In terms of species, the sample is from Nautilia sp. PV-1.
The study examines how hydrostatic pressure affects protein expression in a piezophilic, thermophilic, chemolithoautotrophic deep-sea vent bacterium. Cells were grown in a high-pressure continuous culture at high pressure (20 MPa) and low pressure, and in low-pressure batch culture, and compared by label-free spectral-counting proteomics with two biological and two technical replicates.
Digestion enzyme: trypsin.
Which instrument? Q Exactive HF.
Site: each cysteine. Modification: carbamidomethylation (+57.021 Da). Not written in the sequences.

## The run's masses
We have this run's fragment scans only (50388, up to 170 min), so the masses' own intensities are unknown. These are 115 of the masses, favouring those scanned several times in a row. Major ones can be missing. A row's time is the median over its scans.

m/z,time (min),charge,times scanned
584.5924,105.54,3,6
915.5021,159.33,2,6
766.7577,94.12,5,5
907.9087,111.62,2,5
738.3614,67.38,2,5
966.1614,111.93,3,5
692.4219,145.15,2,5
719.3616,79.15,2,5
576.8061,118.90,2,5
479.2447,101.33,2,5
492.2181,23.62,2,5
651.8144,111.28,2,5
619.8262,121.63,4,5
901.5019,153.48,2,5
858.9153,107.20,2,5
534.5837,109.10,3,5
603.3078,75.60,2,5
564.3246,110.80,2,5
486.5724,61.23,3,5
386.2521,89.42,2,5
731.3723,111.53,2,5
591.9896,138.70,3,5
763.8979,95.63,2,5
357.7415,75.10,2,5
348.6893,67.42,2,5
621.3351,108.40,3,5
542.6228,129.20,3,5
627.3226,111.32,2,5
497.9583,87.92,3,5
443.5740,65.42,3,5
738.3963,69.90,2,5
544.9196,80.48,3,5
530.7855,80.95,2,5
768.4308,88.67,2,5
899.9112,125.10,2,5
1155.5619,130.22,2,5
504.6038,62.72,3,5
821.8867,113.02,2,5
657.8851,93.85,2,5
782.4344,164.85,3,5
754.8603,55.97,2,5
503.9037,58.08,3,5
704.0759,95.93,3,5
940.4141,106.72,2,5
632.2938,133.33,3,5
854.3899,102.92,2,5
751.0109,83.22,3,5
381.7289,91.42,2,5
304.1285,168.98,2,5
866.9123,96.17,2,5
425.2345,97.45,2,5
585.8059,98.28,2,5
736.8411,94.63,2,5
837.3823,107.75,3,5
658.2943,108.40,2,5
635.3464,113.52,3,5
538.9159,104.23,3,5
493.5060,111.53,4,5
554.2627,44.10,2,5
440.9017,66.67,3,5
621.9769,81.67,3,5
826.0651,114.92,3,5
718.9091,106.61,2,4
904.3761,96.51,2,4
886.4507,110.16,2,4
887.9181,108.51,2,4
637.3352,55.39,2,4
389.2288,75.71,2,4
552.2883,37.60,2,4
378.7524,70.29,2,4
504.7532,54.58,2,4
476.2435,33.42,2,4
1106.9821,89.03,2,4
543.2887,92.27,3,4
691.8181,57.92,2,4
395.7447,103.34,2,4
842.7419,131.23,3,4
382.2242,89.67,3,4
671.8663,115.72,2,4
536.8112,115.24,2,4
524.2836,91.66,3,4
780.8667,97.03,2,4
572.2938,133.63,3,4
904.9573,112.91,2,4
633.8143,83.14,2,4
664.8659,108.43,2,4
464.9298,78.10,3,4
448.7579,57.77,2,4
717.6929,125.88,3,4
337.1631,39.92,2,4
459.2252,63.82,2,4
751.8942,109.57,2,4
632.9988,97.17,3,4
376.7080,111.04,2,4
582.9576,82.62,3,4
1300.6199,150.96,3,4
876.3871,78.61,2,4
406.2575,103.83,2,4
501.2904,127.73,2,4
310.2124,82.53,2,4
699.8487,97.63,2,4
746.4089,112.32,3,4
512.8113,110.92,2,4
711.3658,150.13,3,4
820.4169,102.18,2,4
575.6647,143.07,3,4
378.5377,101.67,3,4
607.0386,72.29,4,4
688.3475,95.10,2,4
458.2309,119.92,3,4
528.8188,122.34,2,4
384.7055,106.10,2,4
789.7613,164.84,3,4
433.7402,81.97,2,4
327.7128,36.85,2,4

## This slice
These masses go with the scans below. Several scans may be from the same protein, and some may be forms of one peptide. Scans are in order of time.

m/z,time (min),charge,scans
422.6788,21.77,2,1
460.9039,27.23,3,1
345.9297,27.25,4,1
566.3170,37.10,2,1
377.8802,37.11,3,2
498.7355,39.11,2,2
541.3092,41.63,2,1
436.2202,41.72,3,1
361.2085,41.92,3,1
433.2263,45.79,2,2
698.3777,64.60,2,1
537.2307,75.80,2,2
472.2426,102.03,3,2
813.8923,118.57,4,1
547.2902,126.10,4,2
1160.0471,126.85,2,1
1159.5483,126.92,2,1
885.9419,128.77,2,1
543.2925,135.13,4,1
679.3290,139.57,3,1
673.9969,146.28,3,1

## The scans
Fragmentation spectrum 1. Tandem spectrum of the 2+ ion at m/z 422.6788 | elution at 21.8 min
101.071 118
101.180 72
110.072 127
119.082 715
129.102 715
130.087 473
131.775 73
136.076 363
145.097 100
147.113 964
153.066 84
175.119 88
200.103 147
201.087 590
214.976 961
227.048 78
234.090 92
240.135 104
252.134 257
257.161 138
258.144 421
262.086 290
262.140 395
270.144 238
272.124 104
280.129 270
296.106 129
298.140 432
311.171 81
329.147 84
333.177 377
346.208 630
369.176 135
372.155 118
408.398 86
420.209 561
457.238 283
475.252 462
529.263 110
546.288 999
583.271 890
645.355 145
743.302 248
Labelled peaks: [(129.102, "y1-H2O"), (130.087, "y1-NH3"), (136.076, "imm(Y)"), (147.113, "y1"), (234.090, "a2"), (262.086, "b2"), (262.140, "y2"), (333.177, "y3"), (372.155, "y6++"), (420.209, "y4"), (583.271, "y5"), (743.302, "y6")]
First choice: TCYSADK
Reliability: 99%
Next best: none
Source protein: succinate dehydrogenase (NAMH_1126, B9LA64, Nautilia profundicola)

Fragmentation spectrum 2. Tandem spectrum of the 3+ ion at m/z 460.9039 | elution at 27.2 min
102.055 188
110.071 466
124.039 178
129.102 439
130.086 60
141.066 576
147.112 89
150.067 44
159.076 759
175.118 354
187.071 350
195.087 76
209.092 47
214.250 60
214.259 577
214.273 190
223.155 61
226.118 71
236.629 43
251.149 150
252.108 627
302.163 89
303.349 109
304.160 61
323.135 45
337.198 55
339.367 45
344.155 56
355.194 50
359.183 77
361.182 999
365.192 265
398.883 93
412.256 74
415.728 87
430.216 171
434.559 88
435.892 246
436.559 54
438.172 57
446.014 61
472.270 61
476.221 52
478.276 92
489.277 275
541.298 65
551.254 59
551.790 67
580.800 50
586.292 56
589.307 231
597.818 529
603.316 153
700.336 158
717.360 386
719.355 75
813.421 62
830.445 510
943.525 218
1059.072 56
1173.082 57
Labelled peaks: [(102.055, "imm(E)"), (110.071, "imm(H)"), (159.076, "a2"), (175.118, "y1"), (187.071, "b2"), (195.087, "int(GH)"), (223.155, "int(HL-CO)"), (236.629, "y4-NH3++"), (251.149, "int(HL)"), (252.108, "int(GGH)"), (302.163, "y5++"), (304.160, "y2"), (344.155, "y3-NH3"), (359.183, "y6++"), (361.182, "y3"), (365.192, "int(GGHL)"), (398.883, "y11+++"), (415.728, "y7++"), (438.172, "b5"), (472.270, "y8++"), (478.276, "int(HLLN)"), (489.277, "y4"), (551.254, "b6"), (586.292, "y5-NH3"), (589.307, "y11-NH3++"), (597.818, "y11++"), (603.316, "y5"), (700.336, "y6-NH3"), (717.360, "y6"), (813.421, "y7-NH3"), (830.445, "y7"), (943.525, "y8")]
First choice: GEGGHLLNNKGER
Reliability: 99%
Next best: none
Source protein: succinate dehydrogenase (NAMH_1126, B9LA64, Nautilia profundicola)

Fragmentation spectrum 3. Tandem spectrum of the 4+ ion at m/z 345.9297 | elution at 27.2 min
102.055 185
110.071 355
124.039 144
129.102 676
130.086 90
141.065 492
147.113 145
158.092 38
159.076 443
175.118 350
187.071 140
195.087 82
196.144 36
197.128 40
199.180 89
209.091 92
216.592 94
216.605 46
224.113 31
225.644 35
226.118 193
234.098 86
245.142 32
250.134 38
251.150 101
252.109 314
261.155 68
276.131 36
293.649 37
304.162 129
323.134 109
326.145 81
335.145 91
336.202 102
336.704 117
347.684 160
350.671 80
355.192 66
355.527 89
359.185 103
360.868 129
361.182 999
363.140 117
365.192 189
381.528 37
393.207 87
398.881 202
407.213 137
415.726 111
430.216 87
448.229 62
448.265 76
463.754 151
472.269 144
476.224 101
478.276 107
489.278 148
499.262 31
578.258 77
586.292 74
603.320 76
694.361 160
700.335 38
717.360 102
The same neutral mass as scan 2, at another charge and at about the same time. Recurring here: that scan's y3, y4, y5, y6, y6++, y7++, y8++ and y11+++.
Labelled peaks: [(102.055, "imm(E)"), (110.071, "imm(H)"), (158.092, "y1-NH3"), (159.076, "a2"), (175.118, "y1"), (187.071, "b2"), (195.087, "int(GH)"), (245.142, "y4++"), (251.150, "int(HL)"), (252.109, "int(GGH)"), (276.131, "b6++"), (293.649, "y5-NH3++"), (304.162, "y2"), (350.671, "y6-NH3++"), (359.185, "y6++"), (360.868, "y9+++"), (361.182, "y3"), (365.192, "int(GGHL)"), (398.881, "y11+++"), (407.213, "y7-NH3++"), (415.726, "y7++"), (463.754, "y8-NH3++"), (472.269, "y8++"), (478.276, "int(HLLN)"), (489.278, "y4"), (586.292, "y5-NH3"), (603.320, "y5"), (700.335, "y6-NH3"), (717.360, "y6")]
First choice: GEGGHLLNNKGER
Reliability: 99%
Next best: none
Source protein: succinate dehydrogenase (NAMH_1126, B9LA64, Nautilia profundicola)

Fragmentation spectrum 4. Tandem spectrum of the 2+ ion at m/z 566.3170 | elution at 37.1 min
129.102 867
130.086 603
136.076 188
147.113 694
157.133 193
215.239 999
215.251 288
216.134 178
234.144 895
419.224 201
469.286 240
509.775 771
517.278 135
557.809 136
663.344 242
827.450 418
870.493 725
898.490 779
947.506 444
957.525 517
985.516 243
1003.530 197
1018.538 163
Labelled peaks: [(129.102, "y1-H2O"), (130.086, "y1-NH3"), (147.113, "y1"), (157.133, "a2"), (216.134, "y2-H2O"), (234.144, "y2"), (419.224, "y5"), (469.286, "b4"), (509.775, "y10++"), (557.809, "precursor-NH3++"), (663.344, "y7"), (827.450, "b8"), (870.493, "a9"), (898.490, "b9"), (947.506, "y9"), (957.525, "a10"), (985.516, "b10"), (1018.538, "y10")]
First choice: IAQRPFGGASK
Reliability: 99%
Next best: none
Source protein: succinate dehydrogenase (NAMH_1126, B9LA64, Nautilia profundicola)

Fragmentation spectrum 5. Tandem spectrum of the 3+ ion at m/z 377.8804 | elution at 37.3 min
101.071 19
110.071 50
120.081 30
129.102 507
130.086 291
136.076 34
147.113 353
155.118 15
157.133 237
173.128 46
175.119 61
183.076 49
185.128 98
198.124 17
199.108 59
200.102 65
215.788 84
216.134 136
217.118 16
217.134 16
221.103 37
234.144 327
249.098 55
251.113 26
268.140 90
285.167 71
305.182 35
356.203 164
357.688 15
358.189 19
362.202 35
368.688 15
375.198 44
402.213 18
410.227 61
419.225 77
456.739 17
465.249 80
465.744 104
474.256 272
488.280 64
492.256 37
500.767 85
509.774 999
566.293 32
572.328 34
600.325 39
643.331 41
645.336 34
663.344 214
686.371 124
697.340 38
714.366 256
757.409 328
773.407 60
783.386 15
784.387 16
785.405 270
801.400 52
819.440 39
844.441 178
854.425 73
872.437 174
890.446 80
Same neutral mass as scan 4, at another charge and at about the same time. The peaks in common include scan 4's y1, y2, y5, y7 and y10++.
Labelled peaks: [(101.071, "imm(Q)"), (120.081, "imm(F)"), (129.102, "y1-H2O"), (130.086, "y1-NH3"), (147.113, "y1"), (157.133, "a2"), (185.128, "b2"), (200.102, "int(AQ)"), (216.134, "y2-H2O"), (217.118, "y2-NH3"), (234.144, "y2"), (285.167, "int(QR)"), (305.182, "y3"), (356.203, "int(AQR)"), (362.202, "y4"), (410.227, "y8++"), (419.225, "y5"), (465.249, "y9-H2O++"), (465.744, "y9-NH3++"), (474.256, "y9++"), (500.767, "y10-H2O++"), (509.774, "y10++"), (566.293, "y6"), (645.336, "y7-H2O"), (663.344, "y7"), (819.440, "y8")]
First choice: IAQRPFGGASK
Reliability: 99%
Next best: none
Source protein: succinate dehydrogenase (NAMH_1126, B9LA64, Nautilia profundicola)

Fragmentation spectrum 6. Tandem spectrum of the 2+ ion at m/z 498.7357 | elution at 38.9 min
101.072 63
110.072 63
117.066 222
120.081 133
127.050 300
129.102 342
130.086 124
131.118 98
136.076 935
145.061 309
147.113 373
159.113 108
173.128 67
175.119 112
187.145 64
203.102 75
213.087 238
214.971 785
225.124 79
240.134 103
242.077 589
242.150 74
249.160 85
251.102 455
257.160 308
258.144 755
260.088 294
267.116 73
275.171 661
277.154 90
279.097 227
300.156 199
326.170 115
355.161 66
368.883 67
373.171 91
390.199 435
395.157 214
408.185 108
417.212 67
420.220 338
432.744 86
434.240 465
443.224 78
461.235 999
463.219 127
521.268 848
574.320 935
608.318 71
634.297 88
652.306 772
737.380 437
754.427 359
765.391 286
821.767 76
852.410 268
Labelled peaks: [(101.072, "imm(Q)"), (117.066, "a2"), (127.050, "b2-H2O"), (129.102, "y1-H2O"), (130.086, "y1-NH3"), (136.076, "imm(Y)"), (145.061, "b2"), (147.113, "y1"), (242.077, "b3-H2O"), (249.160, "int(YL-CO)"), (251.102, "int(DY-CO)"), (257.160, "y2-H2O"), (258.144, "y2-NH3"), (260.088, "b3"), (275.171, "y2"), (277.154, "int(YL)"), (279.097, "int(DY)"), (300.156, "int(LAD)"), (373.171, "y3-NH3"), (390.199, "y3"), (443.224, "y4-H2O"), (461.235, "y4"), (463.219, "int(DYLA)"), (574.320, "y5"), (737.380, "y6"), (852.410, "y7")]
First choice: GSDYLADQK
Reliability: 99%
Next best: none
Source protein: succinate dehydrogenase (NAMH_1126, B9LA64, Nautilia profundicola)

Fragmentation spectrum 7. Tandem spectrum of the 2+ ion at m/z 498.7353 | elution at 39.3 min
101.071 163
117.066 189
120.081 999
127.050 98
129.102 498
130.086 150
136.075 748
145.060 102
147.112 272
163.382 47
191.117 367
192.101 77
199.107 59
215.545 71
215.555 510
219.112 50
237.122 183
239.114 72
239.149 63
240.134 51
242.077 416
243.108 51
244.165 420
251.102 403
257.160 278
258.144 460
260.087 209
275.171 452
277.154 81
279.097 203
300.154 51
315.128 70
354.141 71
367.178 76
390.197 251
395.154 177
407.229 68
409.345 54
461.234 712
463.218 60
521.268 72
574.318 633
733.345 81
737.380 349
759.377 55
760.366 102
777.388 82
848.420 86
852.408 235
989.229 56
Same precursor as scan 6 and at about the same time. Recurring here: scan 6's b3, y1, y2, y3, y4, y5, y6 and y7.
Labelled peaks: [(101.071, "imm(Q)"), (117.066, "a2"), (127.050, "b2-H2O"), (129.102, "y1-H2O"), (130.086, "y1-NH3"), (136.075, "imm(Y)"), (145.060, "b2"), (147.112, "y1"), (242.077, "b3-H2O"), (251.102, "int(DY-CO)"), (257.160, "y2-H2O"), (258.144, "y2-NH3"), (260.087, "b3"), (275.171, "y2"), (277.154, "int(YL)"), (279.097, "int(DY)"), (300.154, "int(LAD)"), (315.128, "int(ADQ)"), (390.197, "y3"), (461.234, "y4"), (463.218, "int(DYLA)"), (574.318, "y5"), (737.380, "y6"), (852.408, "y7")]
First choice: GSDYLADQK
Reliability: 99%
Next best: none
Source protein: succinate dehydrogenase (NAMH_1126, B9LA64, Nautilia profundicola)

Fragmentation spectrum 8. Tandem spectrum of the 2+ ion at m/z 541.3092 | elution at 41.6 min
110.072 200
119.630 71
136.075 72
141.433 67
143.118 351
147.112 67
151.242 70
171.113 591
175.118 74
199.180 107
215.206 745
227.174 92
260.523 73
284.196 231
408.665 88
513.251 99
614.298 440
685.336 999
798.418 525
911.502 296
Labelled peaks: [(110.072, "imm(H)"), (143.118, "a2"), (171.113, "b2"), (175.118, "y1"), (199.180, "int(IL-CO)"), (227.174, "int(IL)"), (284.196, "b3"), (513.251, "y5"), (614.298, "y6"), (685.336, "y7"), (798.418, "y8"), (911.502, "y9")]
First choice: AVILATGGHSR
Reliability: 99%
Next best: none
Source protein: succinate dehydrogenase (NAMH_1126, B9LA64, Nautilia profundicola)

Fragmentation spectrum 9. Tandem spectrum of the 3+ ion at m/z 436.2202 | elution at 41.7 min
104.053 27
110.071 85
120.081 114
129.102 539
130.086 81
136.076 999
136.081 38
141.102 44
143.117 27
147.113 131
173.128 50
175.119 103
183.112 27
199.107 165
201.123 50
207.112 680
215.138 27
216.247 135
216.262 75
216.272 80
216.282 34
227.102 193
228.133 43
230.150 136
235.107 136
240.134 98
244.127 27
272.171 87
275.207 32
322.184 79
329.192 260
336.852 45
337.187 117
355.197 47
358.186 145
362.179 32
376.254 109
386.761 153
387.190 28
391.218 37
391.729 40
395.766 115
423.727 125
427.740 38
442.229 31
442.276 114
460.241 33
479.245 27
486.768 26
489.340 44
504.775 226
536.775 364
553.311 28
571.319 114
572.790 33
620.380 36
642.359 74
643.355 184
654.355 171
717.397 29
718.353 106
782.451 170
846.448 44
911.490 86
Labelled peaks: [(104.053, "imm(M)"), (136.076, "imm(Y)"), (175.119, "y1"), (199.107, "int(PE-CO)"), (207.112, "a2"), (227.102, "int(PE)"), (235.107, "b2"), (272.171, "y2"), (329.192, "y3"), (337.187, "int(PEK-H2O)"), (355.197, "int(PEK)"), (358.186, "y9+++"), (391.729, "y7-CH4SO++"), (423.727, "y7++"), (442.276, "y4"), (479.245, "y8-H2O++"), (504.775, "y9-CH4SO++"), (536.775, "y9++"), (553.311, "y5-H2O"), (571.319, "y5"), (654.355, "y6-CH4SO"), (718.353, "y6"), (782.451, "y7-CH4SO"), (846.448, "y7"), (911.490, "y8-CH4SO")]
First choice: YAPEKM(ox)ELGPR
Reliability: 99%
Next best: none
Source protein: succinate dehydrogenase (NAMH_1126, B9LA64, Nautilia profundicola)

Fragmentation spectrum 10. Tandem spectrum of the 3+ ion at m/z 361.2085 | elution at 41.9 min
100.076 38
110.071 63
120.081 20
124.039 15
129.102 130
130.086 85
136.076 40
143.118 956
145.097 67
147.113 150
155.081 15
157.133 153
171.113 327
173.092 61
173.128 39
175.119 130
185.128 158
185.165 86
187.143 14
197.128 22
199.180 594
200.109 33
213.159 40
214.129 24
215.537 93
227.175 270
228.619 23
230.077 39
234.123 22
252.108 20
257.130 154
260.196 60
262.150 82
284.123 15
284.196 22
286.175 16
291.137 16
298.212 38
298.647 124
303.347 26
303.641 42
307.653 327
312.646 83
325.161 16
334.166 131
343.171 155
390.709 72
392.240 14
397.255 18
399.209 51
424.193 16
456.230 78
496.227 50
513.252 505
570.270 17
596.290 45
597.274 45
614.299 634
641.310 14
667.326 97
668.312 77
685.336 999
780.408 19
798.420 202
The same neutral mass as scan 8, at another charge and at about the same time. The peaks in common include that scan's b2, b3, y1, y5, y6, y7 and y8.
Labelled peaks: [(110.071, "imm(H)"), (143.118, "a2"), (145.097, "int(AT-CO)"), (155.081, "int(AT-H2O)"), (157.133, "int(LA-CO)"), (171.113, "b2"), (173.092, "int(AT)"), (175.119, "y1"), (185.128, "int(LA)"), (185.165, "int(VI-CO)"), (199.180, "int(IL-CO)"), (200.109, "y3++"), (213.159, "int(VI)"), (227.175, "int(IL)"), (228.619, "y4++"), (252.108, "int(GGH)"), (257.130, "y5++"), (262.150, "y2"), (284.196, "b3"), (286.175, "int(LAT)"), (298.212, "int(ILA)"), (298.647, "y6-H2O++"), (307.653, "y6++"), (334.166, "y7-H2O++"), (343.171, "y7++"), (390.709, "y8-H2O++"), (399.209, "y3"), (456.230, "y4"), (496.227, "y5-NH3"), (513.252, "y5"), (596.290, "y6-H2O"), (597.274, "y6-NH3"), (614.299, "y6"), (667.326, "y7-H2O"), (668.312, "y7-NH3"), (685.336, "y7"), (780.408, "y8-H2O"), (798.420, "y8")]
First choice: AVILATGGHSR
Reliability: 99%
Next best: none
Source protein: succinate dehydrogenase (NAMH_1126, B9LA64, Nautilia profundicola)

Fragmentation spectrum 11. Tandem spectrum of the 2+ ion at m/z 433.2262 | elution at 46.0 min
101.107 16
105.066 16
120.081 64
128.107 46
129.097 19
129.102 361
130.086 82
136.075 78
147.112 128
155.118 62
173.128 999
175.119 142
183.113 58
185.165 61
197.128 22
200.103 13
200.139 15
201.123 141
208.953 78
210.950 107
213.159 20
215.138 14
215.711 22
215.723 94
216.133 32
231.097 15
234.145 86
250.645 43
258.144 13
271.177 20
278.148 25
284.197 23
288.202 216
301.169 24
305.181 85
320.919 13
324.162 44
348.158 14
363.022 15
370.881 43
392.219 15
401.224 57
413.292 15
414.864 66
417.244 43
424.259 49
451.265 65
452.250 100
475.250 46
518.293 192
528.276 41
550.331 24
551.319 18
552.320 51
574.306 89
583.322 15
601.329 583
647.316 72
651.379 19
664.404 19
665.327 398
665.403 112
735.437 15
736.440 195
Labelled peaks: [(173.128, "a2"), (175.119, "y1"), (183.113, "b2-H2O"), (201.123, "b2"), (231.097, "int(TE)"), (250.645, "y4-H2O++"), (271.177, "y2-NH3"), (288.202, "y2"), (324.162, "y5-H2O++"), (348.158, "b3"), (401.224, "precursor-CH4SO++"), (417.244, "y3"), (518.293, "y4"), (601.329, "y5-CH4SO"), (647.316, "y5-H2O"), (665.327, "y5")]
First choice: SIM(ox)TEIR
Reliability: 99%
Next best: none
Source protein: succinate dehydrogenase (NAMH_1126, B9LA64, Nautilia profundicola)

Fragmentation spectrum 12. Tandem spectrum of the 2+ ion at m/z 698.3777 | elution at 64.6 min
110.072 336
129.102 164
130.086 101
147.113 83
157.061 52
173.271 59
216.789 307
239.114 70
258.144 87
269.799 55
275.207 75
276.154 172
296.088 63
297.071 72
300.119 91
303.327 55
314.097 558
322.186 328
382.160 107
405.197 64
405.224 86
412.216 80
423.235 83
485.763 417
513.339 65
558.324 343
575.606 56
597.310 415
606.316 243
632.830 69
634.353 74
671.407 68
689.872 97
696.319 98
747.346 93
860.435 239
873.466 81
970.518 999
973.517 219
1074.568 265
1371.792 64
Labelled peaks: [(110.072, "imm(H)"), (129.102, "y1-H2O"), (130.086, "y1-NH3"), (147.113, "y1"), (239.114, "int(HT)"), (258.144, "y2-H2O"), (276.154, "y2"), (322.186, "b3"), (405.197, "y3"), (405.224, "b4-H2O"), (423.235, "b4"), (597.310, "y10-H2O++"), (606.316, "y10++"), (632.830, "y11-H2O++"), (747.346, "y6"), (860.435, "y7"), (973.517, "y8"), (1074.568, "y9")]
First choice: LAHTIIENVEEK
Reliability: 99%
Next best: none
Source protein: Cation efflux family protein (NAMH_1116, B9LA55, Nautilia profundicola)

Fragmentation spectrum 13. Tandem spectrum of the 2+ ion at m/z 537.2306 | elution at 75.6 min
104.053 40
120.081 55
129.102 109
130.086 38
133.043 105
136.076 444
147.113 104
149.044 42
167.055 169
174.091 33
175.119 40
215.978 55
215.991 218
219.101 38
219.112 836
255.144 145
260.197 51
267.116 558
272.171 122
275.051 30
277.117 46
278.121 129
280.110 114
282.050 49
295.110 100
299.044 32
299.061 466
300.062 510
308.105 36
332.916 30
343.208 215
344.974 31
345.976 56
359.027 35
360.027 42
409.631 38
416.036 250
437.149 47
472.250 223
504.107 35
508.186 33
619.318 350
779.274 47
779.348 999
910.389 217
Labelled peaks: [(104.053, "imm(M)"), (120.081, "imm(F)"), (133.043, "imm(C(cam))"), (136.076, "imm(Y)"), (175.119, "y1"), (255.144, "y2-NH3"), (267.116, "a2"), (272.171, "y2"), (277.117, "int(FE)"), (280.110, "int(CF-CO)"), (295.110, "b2"), (308.105, "int(CF)"), (343.208, "y3"), (437.149, "int(CFE)"), (472.250, "y4"), (508.186, "int(CFEA)"), (619.318, "y5"), (779.348, "y6"), (910.389, "y7")]
First choice: YMCFEAPR
Reliability: 99%
Next best: none
Source protein: succinate dehydrogenase (NAMH_1126, B9LA64, Nautilia profundicola)

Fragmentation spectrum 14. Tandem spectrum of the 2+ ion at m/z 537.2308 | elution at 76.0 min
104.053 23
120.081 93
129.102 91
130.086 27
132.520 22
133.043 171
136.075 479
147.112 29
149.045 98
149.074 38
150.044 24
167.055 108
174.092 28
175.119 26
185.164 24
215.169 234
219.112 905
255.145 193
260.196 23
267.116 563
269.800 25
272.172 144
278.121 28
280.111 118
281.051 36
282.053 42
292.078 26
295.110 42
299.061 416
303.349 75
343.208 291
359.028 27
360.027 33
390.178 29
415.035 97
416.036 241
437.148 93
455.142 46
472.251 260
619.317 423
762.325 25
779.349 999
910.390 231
The same precursor as scan 13 and at about the same time. Recurring here: scan 13's b2, y1, y2, y3, y4, y5, y6 and y7.
Labelled peaks: [(104.053, "imm(M)"), (120.081, "imm(F)"), (133.043, "imm(C(cam))"), (136.075, "imm(Y)"), (175.119, "y1"), (255.145, "y2-NH3"), (267.116, "a2"), (272.172, "y2"), (292.078, "int(MC)"), (295.110, "b2"), (343.208, "y3"), (390.178, "y6++"), (437.148, "int(CFE)"), (455.142, "b3"), (472.251, "y4"), (619.317, "y5"), (762.325, "y6-NH3"), (779.349, "y6"), (910.390, "y7")]
First choice: YMCFEAPR
Reliability: 99%
Next best: none
Source protein: succinate dehydrogenase (NAMH_1126, B9LA64, Nautilia profundicola)

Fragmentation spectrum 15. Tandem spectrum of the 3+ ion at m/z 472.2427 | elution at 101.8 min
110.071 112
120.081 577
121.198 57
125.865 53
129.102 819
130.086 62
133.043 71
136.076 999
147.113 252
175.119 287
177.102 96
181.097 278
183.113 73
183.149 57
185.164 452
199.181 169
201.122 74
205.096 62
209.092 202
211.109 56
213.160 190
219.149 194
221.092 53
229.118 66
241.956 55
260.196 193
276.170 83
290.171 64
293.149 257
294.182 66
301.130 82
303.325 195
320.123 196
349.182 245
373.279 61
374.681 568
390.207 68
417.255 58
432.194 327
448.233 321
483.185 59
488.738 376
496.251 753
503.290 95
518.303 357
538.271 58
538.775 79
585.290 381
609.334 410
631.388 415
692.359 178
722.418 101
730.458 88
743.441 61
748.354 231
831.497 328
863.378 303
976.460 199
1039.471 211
Labelled peaks: [(110.071, "imm(H)"), (133.043, "imm(C(cam))"), (136.076, "imm(Y)"), (175.119, "y1"), (209.092, "b2-H2O"), (293.149, "y4++"), (374.681, "y5++"), (432.194, "y6++"), (448.233, "y3"), (488.738, "y7++"), (538.271, "y8++"), (585.290, "y4"), (748.354, "y5"), (863.378, "y6"), (976.460, "y7")]
First choice: EPLVLDYHCLR
Reliability: 99%
Next best: none
Source protein: Cation efflux family protein (NAMH_1116, B9LA55, Nautilia profundicola)

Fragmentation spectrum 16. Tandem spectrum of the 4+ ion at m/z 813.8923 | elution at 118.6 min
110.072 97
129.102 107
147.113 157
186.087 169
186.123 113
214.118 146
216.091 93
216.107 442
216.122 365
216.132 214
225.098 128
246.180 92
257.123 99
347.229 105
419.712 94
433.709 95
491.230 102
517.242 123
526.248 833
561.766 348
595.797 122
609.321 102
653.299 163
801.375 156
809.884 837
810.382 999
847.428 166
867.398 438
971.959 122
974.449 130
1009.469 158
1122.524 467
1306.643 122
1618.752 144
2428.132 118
Labelled peaks: [(110.072, "imm(H)"), (129.102, "y1-H2O"), (147.113, "y1"), (186.087, "int(QG)"), (186.123, "int(VN-CO)"), (214.118, "int(VN)"), (225.098, "b2"), (246.180, "y2"), (257.123, "int(AQG)"), (347.229, "y3"), (433.709, "b10++"), (517.242, "b12-H2O++"), (526.248, "b12++"), (561.766, "b13++"), (609.321, "y5"), (653.299, "b7"), (801.375, "y14-NH3++"), (809.884, "y14++"), (810.382, "y14++ isotope"), (847.428, "y7"), (867.398, "y15++"), (974.449, "b21++"), (1009.469, "y18++"), (1122.524, "b13"), (1306.643, "b15"), (1618.752, "y14")]
First choice: SHTGAAQGGVNAALANVDPTDSEELHTFDTVK
Reliability: 90%
Next best: none
Source protein: succinate dehydrogenase (NAMH_1126, B9LA64, Nautilia profundicola)

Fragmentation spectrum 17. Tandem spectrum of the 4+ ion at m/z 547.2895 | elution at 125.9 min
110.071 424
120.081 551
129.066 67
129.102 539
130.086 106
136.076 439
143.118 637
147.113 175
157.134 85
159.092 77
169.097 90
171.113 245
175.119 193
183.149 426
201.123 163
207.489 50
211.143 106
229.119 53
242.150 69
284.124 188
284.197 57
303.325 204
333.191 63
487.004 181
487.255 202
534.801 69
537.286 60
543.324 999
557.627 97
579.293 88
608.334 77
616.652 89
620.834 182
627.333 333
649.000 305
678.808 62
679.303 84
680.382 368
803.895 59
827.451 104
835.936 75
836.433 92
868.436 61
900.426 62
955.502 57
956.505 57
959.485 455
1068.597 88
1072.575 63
Labelled peaks: [(110.071, "imm(H)"), (120.081, "imm(F)"), (129.066, "b2"), (175.119, "y1"), (242.150, "b3"), (487.004, "y16++++"), (487.255, "y16++++ isotope"), (534.801, "y9++"), (543.324, "y5"), (608.334, "y10++"), (616.652, "y15+++"), (649.000, "y16+++"), (680.382, "y6"), (803.895, "y13++"), (827.451, "y7"), (955.502, "y8"), (956.505, "y8 isotope"), (1068.597, "y9")]
First choice: AGLPLKDM(ox)EFLQFHPTGLR
Reliability: 99%
Next best: none
Source protein: succinate dehydrogenase (NAMH_1126, B9LA64, Nautilia profundicola)

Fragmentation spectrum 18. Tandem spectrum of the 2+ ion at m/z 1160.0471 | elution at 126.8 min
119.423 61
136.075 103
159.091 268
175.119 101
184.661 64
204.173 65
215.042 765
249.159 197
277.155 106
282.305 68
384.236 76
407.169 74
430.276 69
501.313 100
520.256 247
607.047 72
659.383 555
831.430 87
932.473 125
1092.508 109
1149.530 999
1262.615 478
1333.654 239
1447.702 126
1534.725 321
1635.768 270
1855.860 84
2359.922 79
Labelled peaks: [(136.075, "imm(Y)"), (159.091, "imm(W)"), (175.119, "y1"), (249.159, "a2"), (277.155, "b2"), (407.169, "int(YWG)"), (430.276, "y4"), (501.313, "y5"), (520.256, "b4"), (659.383, "y7"), (831.430, "y9"), (932.473, "y10"), (1092.508, "y11"), (1149.530, "y12"), (1262.615, "y13"), (1333.654, "y14"), (1447.702, "y15"), (1534.725, "y16"), (1635.768, "y17"), (1855.860, "y19")]
First choice: IYWGYTSNALGCTGDGTAAALR isolated at M+1
Reliability: 99%
Next best: none
Source protein: succinate dehydrogenase (NAMH_1126, B9LA64, Nautilia profundicola)

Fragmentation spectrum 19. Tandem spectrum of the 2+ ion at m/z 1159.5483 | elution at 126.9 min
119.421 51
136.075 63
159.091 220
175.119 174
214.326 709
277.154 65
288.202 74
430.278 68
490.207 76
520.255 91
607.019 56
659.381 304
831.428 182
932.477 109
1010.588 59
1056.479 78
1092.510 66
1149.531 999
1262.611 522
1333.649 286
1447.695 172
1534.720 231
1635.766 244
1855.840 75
Labelled peaks: [(136.075, "imm(Y)"), (159.091, "imm(W)"), (175.119, "y1"), (277.154, "b2"), (288.202, "y2"), (430.278, "y4"), (520.255, "b4"), (659.381, "y7"), (831.428, "y9"), (932.477, "y10"), (1056.479, "b9"), (1092.510, "y11"), (1149.531, "y12"), (1262.611, "y13"), (1333.649, "y14"), (1447.695, "y15"), (1534.720, "y16"), (1635.766, "y17"), (1855.840, "y19")]
First choice: IYWGYTSNALGCTGDGTAAALR
Reliability: 99%
Next best: none
Source protein: succinate dehydrogenase (NAMH_1126, B9LA64, Nautilia profundicola)

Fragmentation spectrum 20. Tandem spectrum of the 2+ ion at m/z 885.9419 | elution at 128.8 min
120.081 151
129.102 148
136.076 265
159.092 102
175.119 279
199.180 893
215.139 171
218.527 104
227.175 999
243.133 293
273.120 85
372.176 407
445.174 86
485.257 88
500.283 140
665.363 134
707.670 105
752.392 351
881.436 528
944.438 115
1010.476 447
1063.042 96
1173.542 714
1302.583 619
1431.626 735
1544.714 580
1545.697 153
Labelled peaks: [(120.081, "imm(F)"), (136.076, "imm(Y)"), (175.119, "y1"), (199.180, "a2"), (215.139, "int(LE-CO)"), (227.175, "b2"), (243.133, "int(LE)"), (372.176, "int(LEE)"), (485.257, "int(ILEE)"), (665.363, "y5"), (752.392, "y6"), (881.436, "y7"), (1010.476, "y8"), (1173.542, "y9"), (1302.583, "y10"), (1431.626, "y11"), (1544.714, "y12")]
First choice: IILEEYEESTFLER
Reliability: 99%
Next best: none
Source protein: BK channel (NAMH_1090, B9LA31, Nautilia profundicola)

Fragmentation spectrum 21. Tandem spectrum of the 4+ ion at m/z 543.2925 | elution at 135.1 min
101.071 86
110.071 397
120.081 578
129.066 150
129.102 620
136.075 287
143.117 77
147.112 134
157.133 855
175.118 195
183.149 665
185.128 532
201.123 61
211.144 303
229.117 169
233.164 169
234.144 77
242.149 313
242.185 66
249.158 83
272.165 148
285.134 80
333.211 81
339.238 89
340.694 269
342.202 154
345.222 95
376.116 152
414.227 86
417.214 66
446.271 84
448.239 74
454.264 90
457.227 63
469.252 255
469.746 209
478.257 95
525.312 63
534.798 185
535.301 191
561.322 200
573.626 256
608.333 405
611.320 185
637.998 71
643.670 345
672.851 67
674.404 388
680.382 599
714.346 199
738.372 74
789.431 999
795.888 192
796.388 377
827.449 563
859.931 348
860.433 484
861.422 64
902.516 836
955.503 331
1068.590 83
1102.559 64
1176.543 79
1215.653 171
Compared with scan 17, this peptide measures about 15.99 Da lighter. Shared peaks include scan 17's b2, b3, y1, y6, y7, y9 and y9++. Moved by the same mass, divided by the ion's charge: scan 17's y13++ to 795.888, y15+++ to 611.320, y16+++ to 643.670.
Labelled peaks: [(101.071, "a2"), (110.071, "imm(H)"), (120.081, "imm(F)"), (129.066, "b2"), (175.118, "y1"), (183.149, "int(LP-CO)"), (211.144, "int(LP)"), (242.149, "b3"), (242.185, "int(LK)"), (272.165, "y5++"), (285.134, "int(FH)"), (339.238, "int(PLK)"), (340.694, "y6++"), (345.222, "y3"), (376.116, "int(DME)"), (414.227, "y7++"), (446.271, "y4"), (454.264, "int(PLKD)"), (469.746, "y8-NH3++"), (525.312, "y5-H2O"), (534.798, "y9++"), (535.301, "y9++ isotope"), (573.626, "y14+++"), (611.320, "y15+++"), (643.670, "y16+++"), (672.851, "y11++"), (680.382, "y6"), (714.346, "int(PLKDME)"), (738.372, "y12++"), (795.888, "y13++"), (827.449, "y7"), (859.931, "y14++"), (860.433, "y14++ isotope"), (1068.590, "y9"), (1102.559, "b10")]
First choice: AGLPLKDMEFLQFHPTGLR
Reliability: 99%
Next best: none
Source protein: succinate dehydrogenase (NAMH_1126, B9LA64, Nautilia profundicola)

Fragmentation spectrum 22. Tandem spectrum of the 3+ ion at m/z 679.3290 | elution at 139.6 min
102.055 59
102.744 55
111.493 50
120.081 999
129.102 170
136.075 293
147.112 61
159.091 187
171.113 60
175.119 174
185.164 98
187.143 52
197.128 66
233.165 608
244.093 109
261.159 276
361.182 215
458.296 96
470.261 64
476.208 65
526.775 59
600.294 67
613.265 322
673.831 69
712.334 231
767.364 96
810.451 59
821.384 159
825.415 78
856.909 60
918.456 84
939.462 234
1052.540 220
Labelled peaks: [(102.055, "imm(E)"), (120.081, "imm(F)"), (159.091, "imm(W)"), (175.119, "y1"), (233.165, "a2"), (244.093, "int(NE)"), (261.159, "b2"), (361.182, "y3"), (476.208, "y4"), (526.775, "y9++"), (600.294, "y10++"), (613.265, "y5"), (673.831, "y11++"), (712.334, "y6"), (825.415, "y7"), (939.462, "y8"), (1052.540, "y9")]
First choice: FLNEWFM(ox)LNIVHDGER
Reliability: 99%
Next best: none
Source protein: succinate dehydrogenase (NAMH_1126, B9LA64, Nautilia profundicola)

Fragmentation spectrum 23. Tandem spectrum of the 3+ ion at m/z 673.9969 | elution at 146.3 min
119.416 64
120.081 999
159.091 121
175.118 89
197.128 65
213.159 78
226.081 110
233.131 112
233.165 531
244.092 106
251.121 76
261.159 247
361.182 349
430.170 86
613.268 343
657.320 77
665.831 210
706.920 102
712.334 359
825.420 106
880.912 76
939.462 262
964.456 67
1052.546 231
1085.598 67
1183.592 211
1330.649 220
Relative to scan 22, the neutral mass is about 16.00 Da lighter. The peaks in common include that scan's b2, y1, y3, y5, y6, y7, y8 and y9. Shifted by that mass, divided by the ion's charge: that scan's y11++ to 665.831.
Labelled peaks: [(120.081, "imm(F)"), (159.091, "imm(W)"), (175.118, "y1"), (213.159, "int(IV)"), (226.081, "int(NE-H2O)"), (233.165, "a2"), (244.092, "int(NE)"), (261.159, "b2"), (361.182, "y3"), (430.170, "int(NEW)"), (613.268, "y5"), (657.320, "y11-NH3++"), (665.831, "y11++"), (712.334, "y6"), (825.420, "y7"), (939.462, "y8"), (1052.546, "y9"), (1183.592, "y10"), (1330.649, "y11")]
First choice: FLNEWFMLNIVHDGER
Reliability: 99%
Next best: none
Source protein: succinate dehydrogenase (NAMH_1126, B9LA64, Nautilia profundicola)

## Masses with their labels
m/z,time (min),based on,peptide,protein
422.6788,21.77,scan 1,TCYSADK,succinate dehydrogenase (B9LA64)
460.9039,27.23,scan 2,GEGGHLLNNKGER,succinate dehydrogenase (B9LA64)
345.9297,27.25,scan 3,GEGGHLLNNKGER,succinate dehydrogenase (B9LA64)
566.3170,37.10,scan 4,IAQRPFGGASK,succinate dehydrogenase (B9LA64)
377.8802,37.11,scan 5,IAQRPFGGASK,succinate dehydrogenase (B9LA64)
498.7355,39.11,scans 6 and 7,GSDYLADQK,succinate dehydrogenase (B9LA64)
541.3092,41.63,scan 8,AVILATGGHSR,succinate dehydrogenase (B9LA64)
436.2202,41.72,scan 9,YAPEKM(ox)ELGPR,succinate dehydrogenase (B9LA64)
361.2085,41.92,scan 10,AVILATGGHSR,succinate dehydrogenase (B9LA64)
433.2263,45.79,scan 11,SIM(ox)TEIR,succinate dehydrogenase (B9LA64)
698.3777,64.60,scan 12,LAHTIIENVEEK,Cation efflux family protein (B9LA55)
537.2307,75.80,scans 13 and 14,YMCFEAPR,succinate dehydrogenase (B9LA64)
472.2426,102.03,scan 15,EPLVLDYHCLR,Cation efflux family protein (B9LA55)
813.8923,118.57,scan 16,SHTGAAQGGVNAALANVDPTDSEELHTFDTVK,succinate dehydrogenase (B9LA64)
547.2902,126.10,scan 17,AGLPLKDM(ox)EFLQFHPTGLR,succinate dehydrogenase (B9LA64)
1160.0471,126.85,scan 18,IYWGYTSNALGCTGDGTAAALR isolated at M+1,succinate dehydrogenase (B9LA64)
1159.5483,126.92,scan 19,IYWGYTSNALGCTGDGTAAALR,succinate dehydrogenase (B9LA64)
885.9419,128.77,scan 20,IILEEYEESTFLER,BK channel (B9LA31)
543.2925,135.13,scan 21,AGLPLKDMEFLQFHPTGLR,succinate dehydrogenase (B9LA64)
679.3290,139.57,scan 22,FLNEWFM(ox)LNIVHDGER,succinate dehydrogenase (B9LA64)
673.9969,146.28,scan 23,FLNEWFMLNIVHDGER,succinate dehydrogenase (B9LA64)

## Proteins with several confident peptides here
- Scans 1, 2, 3, 4, 5, 6, 7, 8, 9, 10, 11, 13, 14, 16, 17, 18, 19, 21, 22 and 23: 12 peptides of succinate dehydrogenase (NAMH_1126, B9LA64, Nautilia profundicola). These scans cover residues 41-81, 85-92, 112-122, 125-131, 151-166, 187-238, 250-262, 267-277 and 283-289 of its 568 residues.
- Scans 12 and 15: 2 peptides of Cation efflux family protein (NAMH_1116, B9LA55, Nautilia profundicola). These scans cover residues 221-231 and 255-266 of its 298 residues.